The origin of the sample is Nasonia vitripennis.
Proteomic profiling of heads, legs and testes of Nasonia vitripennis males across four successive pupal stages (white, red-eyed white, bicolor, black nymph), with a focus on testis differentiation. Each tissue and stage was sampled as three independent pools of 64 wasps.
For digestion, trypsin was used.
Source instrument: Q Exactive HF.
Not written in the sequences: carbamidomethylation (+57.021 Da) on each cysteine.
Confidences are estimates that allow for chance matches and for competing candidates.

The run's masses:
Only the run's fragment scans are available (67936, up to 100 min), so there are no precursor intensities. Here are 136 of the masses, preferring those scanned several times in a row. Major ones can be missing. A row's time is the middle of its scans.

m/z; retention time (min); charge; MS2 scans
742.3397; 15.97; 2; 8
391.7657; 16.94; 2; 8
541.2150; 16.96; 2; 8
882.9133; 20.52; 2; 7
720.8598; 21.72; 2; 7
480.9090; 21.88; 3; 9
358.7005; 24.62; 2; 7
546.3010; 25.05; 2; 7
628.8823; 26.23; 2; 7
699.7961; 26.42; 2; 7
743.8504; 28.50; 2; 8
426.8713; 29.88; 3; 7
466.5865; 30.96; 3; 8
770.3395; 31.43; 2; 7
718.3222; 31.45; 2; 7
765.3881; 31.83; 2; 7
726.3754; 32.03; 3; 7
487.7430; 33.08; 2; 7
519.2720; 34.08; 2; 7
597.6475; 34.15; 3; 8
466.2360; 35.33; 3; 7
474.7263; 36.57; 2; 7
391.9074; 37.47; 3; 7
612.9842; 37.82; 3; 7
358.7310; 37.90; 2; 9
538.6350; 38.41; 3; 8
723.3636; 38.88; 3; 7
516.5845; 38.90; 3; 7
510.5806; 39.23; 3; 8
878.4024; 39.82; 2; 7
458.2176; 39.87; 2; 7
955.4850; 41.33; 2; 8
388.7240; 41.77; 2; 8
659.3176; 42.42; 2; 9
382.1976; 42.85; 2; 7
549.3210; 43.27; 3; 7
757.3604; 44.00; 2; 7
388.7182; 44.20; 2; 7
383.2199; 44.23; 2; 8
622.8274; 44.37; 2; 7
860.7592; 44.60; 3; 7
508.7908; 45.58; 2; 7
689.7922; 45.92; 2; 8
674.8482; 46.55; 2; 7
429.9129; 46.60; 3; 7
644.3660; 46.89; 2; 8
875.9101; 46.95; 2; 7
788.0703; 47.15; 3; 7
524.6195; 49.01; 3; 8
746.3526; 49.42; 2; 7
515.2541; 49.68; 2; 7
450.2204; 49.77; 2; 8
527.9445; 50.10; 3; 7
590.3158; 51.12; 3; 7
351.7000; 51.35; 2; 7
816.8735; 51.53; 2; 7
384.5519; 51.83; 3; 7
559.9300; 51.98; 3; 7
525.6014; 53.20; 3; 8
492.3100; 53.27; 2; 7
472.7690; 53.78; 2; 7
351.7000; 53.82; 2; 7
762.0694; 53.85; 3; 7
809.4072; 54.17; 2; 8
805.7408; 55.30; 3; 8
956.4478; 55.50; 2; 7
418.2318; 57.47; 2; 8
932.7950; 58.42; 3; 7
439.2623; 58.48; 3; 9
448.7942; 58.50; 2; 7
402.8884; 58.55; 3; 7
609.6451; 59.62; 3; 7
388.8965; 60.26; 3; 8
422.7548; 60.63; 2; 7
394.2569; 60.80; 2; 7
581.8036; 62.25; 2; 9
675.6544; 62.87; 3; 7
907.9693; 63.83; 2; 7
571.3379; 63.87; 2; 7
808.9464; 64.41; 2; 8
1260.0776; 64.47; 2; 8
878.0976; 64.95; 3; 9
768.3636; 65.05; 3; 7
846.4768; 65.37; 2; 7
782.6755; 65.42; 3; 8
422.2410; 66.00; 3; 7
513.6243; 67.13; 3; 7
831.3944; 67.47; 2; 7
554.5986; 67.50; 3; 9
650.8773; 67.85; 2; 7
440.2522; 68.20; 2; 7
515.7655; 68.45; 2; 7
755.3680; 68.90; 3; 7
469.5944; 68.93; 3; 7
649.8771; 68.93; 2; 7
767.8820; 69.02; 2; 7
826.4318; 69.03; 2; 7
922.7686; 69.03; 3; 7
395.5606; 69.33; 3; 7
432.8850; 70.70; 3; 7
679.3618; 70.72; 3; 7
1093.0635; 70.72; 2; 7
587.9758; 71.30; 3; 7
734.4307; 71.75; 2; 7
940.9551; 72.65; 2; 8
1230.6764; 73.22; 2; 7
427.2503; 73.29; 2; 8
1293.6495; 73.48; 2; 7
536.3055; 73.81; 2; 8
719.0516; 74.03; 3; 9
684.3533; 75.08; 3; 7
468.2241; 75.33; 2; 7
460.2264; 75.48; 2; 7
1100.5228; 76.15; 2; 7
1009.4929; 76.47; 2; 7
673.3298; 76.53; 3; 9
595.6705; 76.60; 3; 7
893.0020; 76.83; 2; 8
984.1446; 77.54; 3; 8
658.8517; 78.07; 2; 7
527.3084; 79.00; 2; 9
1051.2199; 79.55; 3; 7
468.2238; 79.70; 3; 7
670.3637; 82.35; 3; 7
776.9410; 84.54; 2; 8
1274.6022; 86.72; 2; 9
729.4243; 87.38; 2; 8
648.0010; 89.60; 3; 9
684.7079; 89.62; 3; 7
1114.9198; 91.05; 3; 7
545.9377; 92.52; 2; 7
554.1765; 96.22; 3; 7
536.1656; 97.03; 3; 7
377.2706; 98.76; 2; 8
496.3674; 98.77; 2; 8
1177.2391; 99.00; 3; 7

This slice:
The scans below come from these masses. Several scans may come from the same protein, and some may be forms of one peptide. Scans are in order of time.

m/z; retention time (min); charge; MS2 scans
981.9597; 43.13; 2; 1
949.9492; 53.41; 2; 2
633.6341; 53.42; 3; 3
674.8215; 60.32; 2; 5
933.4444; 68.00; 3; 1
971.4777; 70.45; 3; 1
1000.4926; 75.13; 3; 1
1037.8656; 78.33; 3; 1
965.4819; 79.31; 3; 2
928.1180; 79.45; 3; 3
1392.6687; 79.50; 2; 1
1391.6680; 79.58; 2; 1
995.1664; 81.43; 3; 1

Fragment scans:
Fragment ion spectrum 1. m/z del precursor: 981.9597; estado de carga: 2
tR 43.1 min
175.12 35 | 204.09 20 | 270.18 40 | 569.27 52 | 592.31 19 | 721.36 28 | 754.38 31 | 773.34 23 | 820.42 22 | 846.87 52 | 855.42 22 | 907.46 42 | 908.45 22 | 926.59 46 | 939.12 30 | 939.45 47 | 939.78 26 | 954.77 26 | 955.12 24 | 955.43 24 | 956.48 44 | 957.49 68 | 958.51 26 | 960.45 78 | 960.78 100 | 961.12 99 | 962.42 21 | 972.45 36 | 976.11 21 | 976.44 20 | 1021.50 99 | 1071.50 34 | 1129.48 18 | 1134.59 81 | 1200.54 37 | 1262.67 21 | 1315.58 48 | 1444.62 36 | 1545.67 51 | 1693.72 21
Marked peaks:
175.12  y1
569.27  y5
754.38  y7
855.42  y8
956.48  y9
1071.50  y10
1200.54  y11
1315.58  y12
1444.62  y13
1545.67  y14
773.34  y14++
846.87  y15++
270.18  b3
939.45  y9-NH3
972.45  prec-H2O++
957.49  y9 isotope
Likeliest peptide: IGVFTEDEDTTGKSYSGR as its M+1 isotope [99%]
Source protein: Calcium-transporting ATPase (100113791, A0A7M7QQJ2)

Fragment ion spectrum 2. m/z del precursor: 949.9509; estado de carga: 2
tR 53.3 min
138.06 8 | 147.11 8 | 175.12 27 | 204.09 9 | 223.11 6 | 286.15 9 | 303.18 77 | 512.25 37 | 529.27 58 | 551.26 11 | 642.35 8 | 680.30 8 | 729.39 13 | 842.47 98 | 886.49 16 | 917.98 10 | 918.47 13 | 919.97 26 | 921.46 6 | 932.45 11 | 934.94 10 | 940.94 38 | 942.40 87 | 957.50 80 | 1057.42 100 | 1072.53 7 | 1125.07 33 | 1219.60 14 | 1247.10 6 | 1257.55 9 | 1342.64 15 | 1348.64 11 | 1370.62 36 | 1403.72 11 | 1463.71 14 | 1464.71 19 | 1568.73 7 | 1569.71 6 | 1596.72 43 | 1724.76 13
Marked peaks:
175.12  y1
303.18  y2
529.27  y4
642.35  y5
729.39  y6
842.47  y7
957.50  y8
1072.53  y9
1219.60  y10
1348.64  y11
551.26  b5
680.30  b6
942.40  b8
1057.42  b9
1257.55  b11
1370.62  b12
1596.72  b14
1724.76  b15
286.15  y2-NH3
512.25  y4-NH3
223.11  a2
1342.64  a12
940.94  prec-H2O++
Likeliest peptide: SYSGREFDDLSIPEQR [99%]
Source protein: Calcium-transporting ATPase (100113791, A0A7M7QQJ2)

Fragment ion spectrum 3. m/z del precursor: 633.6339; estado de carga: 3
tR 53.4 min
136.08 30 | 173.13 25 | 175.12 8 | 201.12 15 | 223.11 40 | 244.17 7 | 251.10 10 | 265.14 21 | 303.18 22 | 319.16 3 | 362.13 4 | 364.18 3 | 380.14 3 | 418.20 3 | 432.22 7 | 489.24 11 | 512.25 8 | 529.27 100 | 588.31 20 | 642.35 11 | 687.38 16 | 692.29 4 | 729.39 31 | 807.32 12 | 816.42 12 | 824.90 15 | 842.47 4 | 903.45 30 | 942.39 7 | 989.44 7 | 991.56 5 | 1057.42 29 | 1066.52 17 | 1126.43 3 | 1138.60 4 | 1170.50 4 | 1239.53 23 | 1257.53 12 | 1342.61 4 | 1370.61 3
The same neutral mass as scan 2, at another charge and at about the same time. Shared peaks include scan 2's b11, b12, y1, y2, y4, y5, y6 and y7.
Marked peaks:
175.12  y1
303.18  y2
432.22  y3
529.27  y4
265.14  y4++
642.35  y5
729.39  y6
842.47  y7
824.90  y14++
251.10  b2
942.39  b8
1057.42  b9
1170.50  b10
1257.53  b11
1370.61  b12
512.25  y4-NH3
1239.53  b11-H2O
223.11  a2
173.13  internal LS-CO
201.12  internal LS
136.08  immonium Y
Likeliest peptide: SYSGREFDDLSIPEQR [99%]
Source protein: Calcium-transporting ATPase (100113791, A0A7M7QQJ2)

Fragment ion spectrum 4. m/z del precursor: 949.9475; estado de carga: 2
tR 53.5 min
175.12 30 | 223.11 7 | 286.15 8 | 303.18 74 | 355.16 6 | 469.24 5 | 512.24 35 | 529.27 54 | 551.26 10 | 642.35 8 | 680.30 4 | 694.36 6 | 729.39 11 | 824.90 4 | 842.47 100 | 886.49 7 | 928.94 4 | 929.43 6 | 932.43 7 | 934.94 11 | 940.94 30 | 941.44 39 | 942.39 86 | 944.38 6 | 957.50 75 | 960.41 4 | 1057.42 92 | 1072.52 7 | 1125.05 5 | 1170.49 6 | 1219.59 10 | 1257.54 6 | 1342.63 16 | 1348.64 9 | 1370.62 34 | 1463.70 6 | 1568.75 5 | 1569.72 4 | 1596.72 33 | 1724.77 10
Same neutral mass as scan 3, in a different charge state and at about the same time. The peaks in common include that scan's b12, y1, y2, y4, y5, y6, y7 and y14++.
Marked peaks:
175.12  y1
303.18  y2
529.27  y4
642.35  y5
729.39  y6
842.47  y7
957.50  y8
1072.52  y9
1219.59  y10
1348.64  y11
824.90  y14++
551.26  b5
680.30  b6
942.39  b8
1057.42  b9
1257.54  b11
1370.62  b12
1596.72  b14
1724.77  b15
286.15  y2-NH3
512.24  y4-NH3
223.11  a2
1342.63  a12
940.94  prec-H2O++
941.44  prec-NH3++
355.16  internal PEQ
Likeliest peptide: SYSGREFDDLSIPEQR [99%]
Source protein: Calcium-transporting ATPase (100113791, A0A7M7QQJ2)

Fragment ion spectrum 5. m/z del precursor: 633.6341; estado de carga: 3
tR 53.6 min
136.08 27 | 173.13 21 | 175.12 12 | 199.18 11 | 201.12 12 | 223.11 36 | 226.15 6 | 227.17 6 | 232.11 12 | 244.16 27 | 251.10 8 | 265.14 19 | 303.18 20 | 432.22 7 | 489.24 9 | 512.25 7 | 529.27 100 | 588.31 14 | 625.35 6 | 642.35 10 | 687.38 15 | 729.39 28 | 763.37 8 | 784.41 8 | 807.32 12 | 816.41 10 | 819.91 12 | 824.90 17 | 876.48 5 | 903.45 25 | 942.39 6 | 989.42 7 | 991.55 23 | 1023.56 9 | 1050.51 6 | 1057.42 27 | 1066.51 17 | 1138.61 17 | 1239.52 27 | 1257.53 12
Same neutral mass as scan 4, in a different charge state and at about the same time. Recurring here: that scan's b9, b11, y1, y2, y4, y5, y6 and y14++.
Marked peaks:
175.12  y1
303.18  y2
432.22  y3
529.27  y4
265.14  y4++
642.35  y5
729.39  y6
824.90  y14++
251.10  b2
942.39  b8
1057.42  b9
1257.53  b11
512.25  y4-NH3
1239.52  b11-H2O
223.11  a2
173.13  internal LS-CO
201.12  internal LS
136.08  immonium Y
Likeliest peptide: SYSGREFDDLSIPEQR [99%]
Source protein: Calcium-transporting ATPase (100113791, A0A7M7QQJ2)

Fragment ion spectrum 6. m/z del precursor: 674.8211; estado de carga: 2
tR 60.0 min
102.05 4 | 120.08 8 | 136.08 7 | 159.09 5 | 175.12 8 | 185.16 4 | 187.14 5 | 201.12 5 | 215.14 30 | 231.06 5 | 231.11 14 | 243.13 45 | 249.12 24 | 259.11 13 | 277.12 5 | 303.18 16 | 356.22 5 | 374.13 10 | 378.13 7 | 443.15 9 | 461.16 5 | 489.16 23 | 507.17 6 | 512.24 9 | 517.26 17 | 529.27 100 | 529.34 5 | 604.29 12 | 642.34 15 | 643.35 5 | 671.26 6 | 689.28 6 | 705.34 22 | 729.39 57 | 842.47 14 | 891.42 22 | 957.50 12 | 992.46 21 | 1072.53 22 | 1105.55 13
Relative to scan 3, the neutral mass is about 550.25 Da lighter. Shared peaks include scan 3's y1, y2, y4, y6 and y7. Moved by the same mass: that scan's b9 to 507.17 (b4 here).
Marked peaks:
175.12  y1
303.18  y2
529.27  y4
729.39  y6
842.47  y7
957.50  y8
1072.53  y9
277.12  b2
507.17  b4
512.24  y4-NH3
259.11  b2-H2O
374.13  b3-H2O
489.16  b4-H2O
689.28  b6-H2O
102.05  a1
249.12  a2
201.12  internal LS
231.06  internal DD
378.13  internal FDD
120.08  immonium F
Likeliest peptide: EFDDLSIPEQR [99%]
Source protein: Calcium-transporting ATPase (100113791, A0A7M7QQJ2)
Further peaks fit a co-eluting peptide: LELTWTSPSGEK, 2+, precursor 674.34. Ions: b2 243.13, b3 356.22, y5 517.26, y6 604.29, y7 705.34, y8 891.42, y9 992.46, y10 1105.55

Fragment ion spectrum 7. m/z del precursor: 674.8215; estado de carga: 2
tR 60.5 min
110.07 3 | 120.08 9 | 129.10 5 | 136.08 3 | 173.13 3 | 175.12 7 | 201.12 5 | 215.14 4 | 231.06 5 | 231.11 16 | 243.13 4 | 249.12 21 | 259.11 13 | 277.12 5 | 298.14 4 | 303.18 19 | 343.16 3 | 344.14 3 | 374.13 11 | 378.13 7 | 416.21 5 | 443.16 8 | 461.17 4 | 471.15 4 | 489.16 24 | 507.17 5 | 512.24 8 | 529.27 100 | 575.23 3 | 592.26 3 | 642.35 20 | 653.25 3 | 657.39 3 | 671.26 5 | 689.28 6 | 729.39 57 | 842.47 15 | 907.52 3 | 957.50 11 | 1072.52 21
The same precursor as scan 6. Shared peaks include that scan's b4, y1, y2, y4, y6, y7, y8 and y9.
Marked peaks:
175.12  y1
303.18  y2
529.27  y4
642.35  y5
729.39  y6
842.47  y7
957.50  y8
1072.52  y9
277.12  b2
507.17  b4
512.24  y4-NH3
259.11  b2-H2O
374.13  b3-H2O
489.16  b4-H2O
689.28  b6-H2O
249.12  a2
173.13  internal LS-CO
201.12  internal LS
231.06  internal DD
344.14  internal DDL
378.13  internal FDD
120.08  immonium F
Likeliest peptide: EFDDLSIPEQR [99%]
Source protein: Calcium-transporting ATPase (100113791, A0A7M7QQJ2)

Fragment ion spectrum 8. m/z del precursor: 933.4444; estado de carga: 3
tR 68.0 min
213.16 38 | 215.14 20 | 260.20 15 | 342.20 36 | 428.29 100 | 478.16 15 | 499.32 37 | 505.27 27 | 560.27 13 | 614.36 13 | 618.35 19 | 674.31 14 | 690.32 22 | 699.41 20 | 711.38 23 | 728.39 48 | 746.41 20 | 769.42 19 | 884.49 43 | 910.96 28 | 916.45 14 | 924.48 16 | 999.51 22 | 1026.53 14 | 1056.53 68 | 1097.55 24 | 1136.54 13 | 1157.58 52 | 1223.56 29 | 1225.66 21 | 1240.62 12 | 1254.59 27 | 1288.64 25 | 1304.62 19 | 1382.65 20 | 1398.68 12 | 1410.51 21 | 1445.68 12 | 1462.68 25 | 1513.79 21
Marked peaks:
260.20  y2
428.29  y4
499.32  y5
728.39  y7
884.49  y9
999.51  y10
1056.53  y11
1157.58  y12
1304.62  y13
1462.68  y15
213.16  b2
342.20  b3
505.27  b4
618.35  b5
746.41  b6
1223.56  b10
1240.62  y13-CH4SO
1398.68  y15-CH4SO
478.16  internal SM(+15.99)NE
Likeliest peptide: IVEYLQSM(+15.99)NEISAM(+15.99)TGDGVNDAPALK [99%]
Source protein: Calcium-transporting ATPase (100113791, A0A7M7QQJ2)

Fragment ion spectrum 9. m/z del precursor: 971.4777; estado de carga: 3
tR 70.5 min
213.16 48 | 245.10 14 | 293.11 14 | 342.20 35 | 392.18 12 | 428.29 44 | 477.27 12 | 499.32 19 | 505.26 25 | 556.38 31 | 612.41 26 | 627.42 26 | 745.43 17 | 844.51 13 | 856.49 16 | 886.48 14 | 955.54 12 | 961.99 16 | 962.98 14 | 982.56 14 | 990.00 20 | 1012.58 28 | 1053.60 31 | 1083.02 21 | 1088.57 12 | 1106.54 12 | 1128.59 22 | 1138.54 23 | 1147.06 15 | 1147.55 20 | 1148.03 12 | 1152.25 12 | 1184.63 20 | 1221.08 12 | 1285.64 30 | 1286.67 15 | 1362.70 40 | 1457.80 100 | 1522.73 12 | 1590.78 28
Marked peaks:
556.38  y5
627.42  y6
856.49  y8
1012.58  y10
1184.63  y12
1590.78  y16
1083.02  y21++
1147.06  y22++
213.16  b2
342.20  b3
505.26  b4
1138.54  y22-NH3++
477.27  a4
392.18  internal VEY
Likeliest peptide: IVEYLQSMNEISAM(+15.99)TGDGVNDAPALKK as its M+2 isotope [60%]; or IVEYLQ(+0.98)SMNEISAM(+15.99)TGDGVNDAPALKK as its M+1 isotope [20%]; or another sequence or form [20%]
The 1 Da shift has two readings: isotope or deamidation.
Source protein: Calcium-transporting ATPase (100113791, A0A7M7QQJ2), if the peptide is right

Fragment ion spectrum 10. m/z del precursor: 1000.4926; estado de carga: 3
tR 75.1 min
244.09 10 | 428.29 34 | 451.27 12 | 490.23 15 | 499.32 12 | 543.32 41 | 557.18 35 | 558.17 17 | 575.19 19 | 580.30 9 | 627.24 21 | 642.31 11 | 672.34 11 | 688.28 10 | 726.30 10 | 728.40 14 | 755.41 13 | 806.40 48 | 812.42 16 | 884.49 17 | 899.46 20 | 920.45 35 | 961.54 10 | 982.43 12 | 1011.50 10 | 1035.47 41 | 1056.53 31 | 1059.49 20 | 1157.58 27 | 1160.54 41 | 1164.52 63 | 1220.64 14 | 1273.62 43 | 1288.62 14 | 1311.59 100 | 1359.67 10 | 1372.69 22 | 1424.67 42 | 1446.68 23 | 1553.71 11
Marked peaks:
499.32  y5
728.40  y7
884.49  y9
1056.53  y11
1157.58  y12
1288.62  y13
1359.67  y14
1446.68  y15
428.29  b4
961.54  b8
Likeliest peptide: SKIVEYLQSM(+15.99)NEISAMTGDGVNDAPALK as its M+2 isotope [85%]; or another sequence or form [15%]
Source protein: Calcium-transporting ATPase (100113791, A0A7M7QQJ2)

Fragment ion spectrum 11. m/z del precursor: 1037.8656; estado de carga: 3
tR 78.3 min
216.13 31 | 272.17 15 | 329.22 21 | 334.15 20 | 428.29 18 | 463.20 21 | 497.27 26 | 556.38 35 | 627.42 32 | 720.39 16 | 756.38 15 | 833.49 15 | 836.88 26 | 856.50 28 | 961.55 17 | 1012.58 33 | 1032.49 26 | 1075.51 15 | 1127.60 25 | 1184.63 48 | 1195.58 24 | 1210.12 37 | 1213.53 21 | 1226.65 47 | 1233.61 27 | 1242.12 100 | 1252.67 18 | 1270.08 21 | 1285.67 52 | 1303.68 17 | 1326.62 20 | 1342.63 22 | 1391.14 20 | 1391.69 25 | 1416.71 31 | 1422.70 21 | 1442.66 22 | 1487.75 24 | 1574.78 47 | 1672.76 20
Marked peaks:
556.38  y5
627.42  y6
856.50  y8
1012.58  y10
1127.60  y11
1184.63  y12
1285.67  y13
1416.71  y14
1487.75  y15
1574.78  y16
1195.58  y23++
216.13  b2
329.22  b3
428.29  b4
720.39  b6
833.49  b7
961.55  b8
1422.70  b12
Likeliest peptide: SKIVEYLQSMNEISAMTGDGVNDAPALKK as its M+2 isotope [98%]
Source protein: Calcium-transporting ATPase (100113791, A0A7M7QQJ2)

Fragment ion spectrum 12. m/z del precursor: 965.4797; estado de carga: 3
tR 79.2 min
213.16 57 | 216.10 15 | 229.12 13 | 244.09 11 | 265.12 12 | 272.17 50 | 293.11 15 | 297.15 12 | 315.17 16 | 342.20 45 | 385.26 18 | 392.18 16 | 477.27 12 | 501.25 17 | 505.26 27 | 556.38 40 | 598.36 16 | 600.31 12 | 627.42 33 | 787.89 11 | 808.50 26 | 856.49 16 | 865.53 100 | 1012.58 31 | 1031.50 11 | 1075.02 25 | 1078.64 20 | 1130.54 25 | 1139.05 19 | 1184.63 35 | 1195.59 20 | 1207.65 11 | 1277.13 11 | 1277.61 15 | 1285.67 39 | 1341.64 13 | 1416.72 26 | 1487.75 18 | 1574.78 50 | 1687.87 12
Against scan 8, the neutral mass is about 96.11 Da heavier. Recurring here: scan 8's b2, b3 and b4.
Marked peaks:
556.38  y5
627.42  y6
856.49  y8
1012.58  y10
1184.63  y12
1285.67  y13
1416.72  y14
1487.75  y15
1574.78  y16
787.89  y16++
1687.87  y17
1031.50  y20++
1075.02  y21++
1139.05  y22++
1195.59  y23++
1341.64  y25++
213.16  b2
342.20  b3
505.26  b4
1130.54  y22-NH3++
477.27  a4
229.12  internal VE
244.09  internal NE
265.12  internal EY-CO
293.11  internal EY
392.18  internal VEY
Likeliest peptide: IVEYLQSMNEISAMTGDGVNDAPALKK [99%]
Source protein: Calcium-transporting ATPase (100113791, A0A7M7QQJ2)
Further peaks fit a co-eluting peptide: NTVWVSCEGENPADQENVGPINVIPR, 3+, precursor 965.46. Ions: b2 216.10, y2 272.17, b3 315.17, y3 385.26, b4 501.25, y5 598.36, b5 600.31, y7 808.50, y8 865.53, y10 1078.64

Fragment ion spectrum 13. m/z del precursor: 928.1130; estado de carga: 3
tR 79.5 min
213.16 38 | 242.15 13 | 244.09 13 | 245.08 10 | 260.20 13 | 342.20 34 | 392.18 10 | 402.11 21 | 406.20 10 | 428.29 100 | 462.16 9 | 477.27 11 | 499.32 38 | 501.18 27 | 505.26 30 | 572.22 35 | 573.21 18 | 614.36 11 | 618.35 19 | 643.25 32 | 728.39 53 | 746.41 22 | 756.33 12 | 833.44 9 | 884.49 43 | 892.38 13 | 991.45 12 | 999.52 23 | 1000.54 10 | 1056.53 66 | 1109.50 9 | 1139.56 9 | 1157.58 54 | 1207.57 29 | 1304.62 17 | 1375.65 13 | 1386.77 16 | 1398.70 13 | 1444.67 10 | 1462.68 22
Relative to scan 8, this peptide measures about 15.99 Da lighter. The peaks in common include scan 8's y4, y5, y7, y9, y11, y12, y13 and y15. Moved by the same mass: scan 8's b10 to 1207.57.
Marked peaks:
260.20  y2
428.29  y4
499.32  y5
614.36  y6
728.39  y7
884.49  y9
1056.53  y11
1157.58  y12
1304.62  y13
1375.65  y14
1462.68  y15
213.16  b2
342.20  b3
505.26  b4
618.35  b5
746.41  b6
833.44  b7
1207.57  b10
1444.67  y15-H2O
477.27  a4
242.15  internal LQ
244.09  internal NE
392.18  internal VEY
406.20  internal EYL
462.16  internal SMNE
Likeliest peptide: IVEYLQSMNEISAM(+15.99)TGDGVNDAPALK [99%]
Source protein: Calcium-transporting ATPase (100113791, A0A7M7QQJ2)

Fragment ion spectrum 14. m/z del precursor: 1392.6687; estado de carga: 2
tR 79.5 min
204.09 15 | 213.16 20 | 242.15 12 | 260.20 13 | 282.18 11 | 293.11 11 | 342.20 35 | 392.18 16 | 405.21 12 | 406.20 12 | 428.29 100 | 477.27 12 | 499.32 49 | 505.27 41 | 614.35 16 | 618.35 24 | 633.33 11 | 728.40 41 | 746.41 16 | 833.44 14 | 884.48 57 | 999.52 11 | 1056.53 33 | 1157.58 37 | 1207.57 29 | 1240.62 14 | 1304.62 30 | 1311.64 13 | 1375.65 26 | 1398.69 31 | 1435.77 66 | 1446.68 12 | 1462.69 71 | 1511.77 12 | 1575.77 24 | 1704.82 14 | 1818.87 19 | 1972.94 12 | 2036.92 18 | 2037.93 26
Marked peaks:
260.20  y2
428.29  y4
499.32  y5
614.35  y6
728.40  y7
884.48  y9
999.52  y10
1056.53  y11
1157.58  y12
1304.62  y13
1375.65  y14
1462.69  y15
1575.77  y16
1704.82  y17
1818.87  y18
2036.92  y20
213.16  b2
342.20  b3
505.27  b4
618.35  b5
746.41  b6
833.44  b7
1207.57  b10
1240.62  y13-CH4SO
1398.69  y15-CH4SO
1511.77  y16-CH4SO
1972.94  y20-CH4SO
2037.93  b19-NH3
477.27  a4
242.15  internal LQ
282.18  internal PAL
293.11  internal EY
392.18  internal VEY
405.21  internal YLQ
406.20  internal EYL
Likeliest peptide: IVEYLQSMNEISAM(+15.99)TGDGVNDAPALK as its M+2 isotope [99%]
Source protein: Calcium-transporting ATPase (100113791, A0A7M7QQJ2)

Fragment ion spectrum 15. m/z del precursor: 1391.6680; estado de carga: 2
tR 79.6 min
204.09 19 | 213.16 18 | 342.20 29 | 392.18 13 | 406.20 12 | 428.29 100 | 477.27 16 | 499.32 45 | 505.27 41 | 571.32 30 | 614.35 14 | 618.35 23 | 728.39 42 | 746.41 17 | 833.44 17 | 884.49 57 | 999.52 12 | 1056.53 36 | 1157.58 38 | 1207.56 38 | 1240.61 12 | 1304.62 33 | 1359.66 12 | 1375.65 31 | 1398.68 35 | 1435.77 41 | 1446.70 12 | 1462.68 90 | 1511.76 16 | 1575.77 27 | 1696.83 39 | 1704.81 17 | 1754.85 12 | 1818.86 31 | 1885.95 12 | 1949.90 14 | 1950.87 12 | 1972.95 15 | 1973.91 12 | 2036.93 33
Same neutral mass as scan 13, at another charge and at about the same time. Shared peaks include that scan's y6, y7, y9, y11, y12, y13, y14 and y15.
Marked peaks:
428.29  y4
499.32  y5
614.35  y6
728.39  y7
884.49  y9
1056.53  y11
1157.58  y12
1304.62  y13
1375.65  y14
1462.68  y15
1575.77  y16
1704.81  y17
1818.86  y18
1949.90  y19
2036.93  y20
213.16  b2
342.20  b3
505.27  b4
618.35  b5
746.41  b6
833.44  b7
1207.56  b10
1240.61  y13-CH4SO
1398.68  y15-CH4SO
1754.85  y18-CH4SO
477.27  a4
392.18  internal VEY
406.20  internal EYL
Likeliest peptide: IVEYLQSMNEISAM(+15.99)TGDGVNDAPALK [99%]
Source protein: Calcium-transporting ATPase (100113791, A0A7M7QQJ2)

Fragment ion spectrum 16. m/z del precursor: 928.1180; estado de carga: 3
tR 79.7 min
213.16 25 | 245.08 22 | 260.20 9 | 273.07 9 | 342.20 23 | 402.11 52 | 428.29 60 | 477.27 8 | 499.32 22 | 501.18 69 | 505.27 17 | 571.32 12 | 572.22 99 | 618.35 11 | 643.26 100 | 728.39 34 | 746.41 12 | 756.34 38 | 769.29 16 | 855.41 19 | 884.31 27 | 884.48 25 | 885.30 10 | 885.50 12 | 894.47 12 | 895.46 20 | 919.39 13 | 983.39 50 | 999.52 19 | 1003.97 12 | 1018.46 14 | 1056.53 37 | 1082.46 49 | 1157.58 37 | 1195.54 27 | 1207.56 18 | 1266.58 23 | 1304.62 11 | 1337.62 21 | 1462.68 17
Same neutral mass as scan 15, at another charge and at about the same time. Shared peaks include scan 15's y4, y5, y7, y9, y11, y12, y13 and y15.
Marked peaks:
260.20  y2
428.29  y4
499.32  y5
728.39  y7
884.48  y9
1056.53  y11
1157.58  y12
1304.62  y13
1462.68  y15
213.16  b2
342.20  b3
505.27  b4
618.35  b5
746.41  b6
1207.56  b10
477.27  a4
Likeliest peptide: IVEYLQSMNEISAM(+15.99)TGDGVNDAPALK [99%]
Source protein: Calcium-transporting ATPase (100113791, A0A7M7QQJ2)

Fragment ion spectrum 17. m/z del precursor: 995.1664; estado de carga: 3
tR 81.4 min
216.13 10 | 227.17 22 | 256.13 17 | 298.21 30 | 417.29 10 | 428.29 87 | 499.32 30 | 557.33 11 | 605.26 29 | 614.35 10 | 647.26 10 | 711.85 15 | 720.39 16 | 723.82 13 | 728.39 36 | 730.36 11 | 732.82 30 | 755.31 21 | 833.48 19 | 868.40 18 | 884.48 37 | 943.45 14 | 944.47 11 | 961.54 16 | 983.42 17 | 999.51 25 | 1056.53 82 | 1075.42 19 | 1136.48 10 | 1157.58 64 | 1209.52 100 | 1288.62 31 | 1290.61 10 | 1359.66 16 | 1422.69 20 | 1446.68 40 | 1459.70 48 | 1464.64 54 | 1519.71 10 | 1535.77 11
Marked peaks:
499.32  y5
614.35  y6
728.39  y7
884.48  y9
999.51  y10
1056.53  y11
1157.58  y12
1288.62  y13
1359.66  y14
1446.68  y15
216.13  b2
428.29  b4
557.33  b5
720.39  b6
833.48  b7
961.54  b8
1422.69  b12
711.85  b12++
1535.77  b13
Likeliest peptide: SKIVEYLQSMNEISAMTGDGVNDAPALK as its M+2 isotope [99%]
Source protein: Calcium-transporting ATPase (100113791, A0A7M7QQJ2)

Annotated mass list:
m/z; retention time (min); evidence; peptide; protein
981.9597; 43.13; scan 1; IGVFTEDEDTTGKSYSGR as its M+1 isotope; Calcium-transporting ATPase (A0A7M7QQJ2)
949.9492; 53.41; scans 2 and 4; SYSGREFDDLSIPEQR; Calcium-transporting ATPase (A0A7M7QQJ2)
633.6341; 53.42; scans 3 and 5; SYSGREFDDLSIPEQR; Calcium-transporting ATPase (A0A7M7QQJ2)
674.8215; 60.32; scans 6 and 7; EFDDLSIPEQR; Calcium-transporting ATPase (A0A7M7QQJ2)
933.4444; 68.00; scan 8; IVEYLQSM(+15.99)NEISAM(+15.99)TGDGVNDAPALK; Calcium-transporting ATPase (A0A7M7QQJ2)
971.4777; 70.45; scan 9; IVEYLQSMNEISAM(+15.99)TGDGVNDAPALKK as its M+2 isotope (uncertain); Calcium-transporting ATPase (A0A7M7QQJ2), if the peptide is right
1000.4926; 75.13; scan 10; SKIVEYLQSM(+15.99)NEISAMTGDGVNDAPALK as its M+2 isotope; Calcium-transporting ATPase (A0A7M7QQJ2)
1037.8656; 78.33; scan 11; SKIVEYLQSMNEISAMTGDGVNDAPALKK as its M+2 isotope; Calcium-transporting ATPase (A0A7M7QQJ2)
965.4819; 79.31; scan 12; IVEYLQSMNEISAMTGDGVNDAPALKK; Calcium-transporting ATPase (A0A7M7QQJ2)
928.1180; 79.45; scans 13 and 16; IVEYLQSMNEISAM(+15.99)TGDGVNDAPALK; Calcium-transporting ATPase (A0A7M7QQJ2)
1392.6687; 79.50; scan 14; IVEYLQSMNEISAM(+15.99)TGDGVNDAPALK as its M+2 isotope; Calcium-transporting ATPase (A0A7M7QQJ2)
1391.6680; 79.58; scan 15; IVEYLQSMNEISAM(+15.99)TGDGVNDAPALK; Calcium-transporting ATPase (A0A7M7QQJ2)
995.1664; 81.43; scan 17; SKIVEYLQSMNEISAMTGDGVNDAPALK as its M+2 isotope; Calcium-transporting ATPase (A0A7M7QQJ2)

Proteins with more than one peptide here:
- Scans 1, 2, 3, 4, 5, 6, 7, 8, 10, 11, 12, 13, 14, 15, 16 and 17: 7 peptides of Calcium-transporting ATPase (100113791, A0A7M7QQJ2). These scans cover residues 639-667 and 685-713 of its 1002 residues. Scan 9 may belong here too.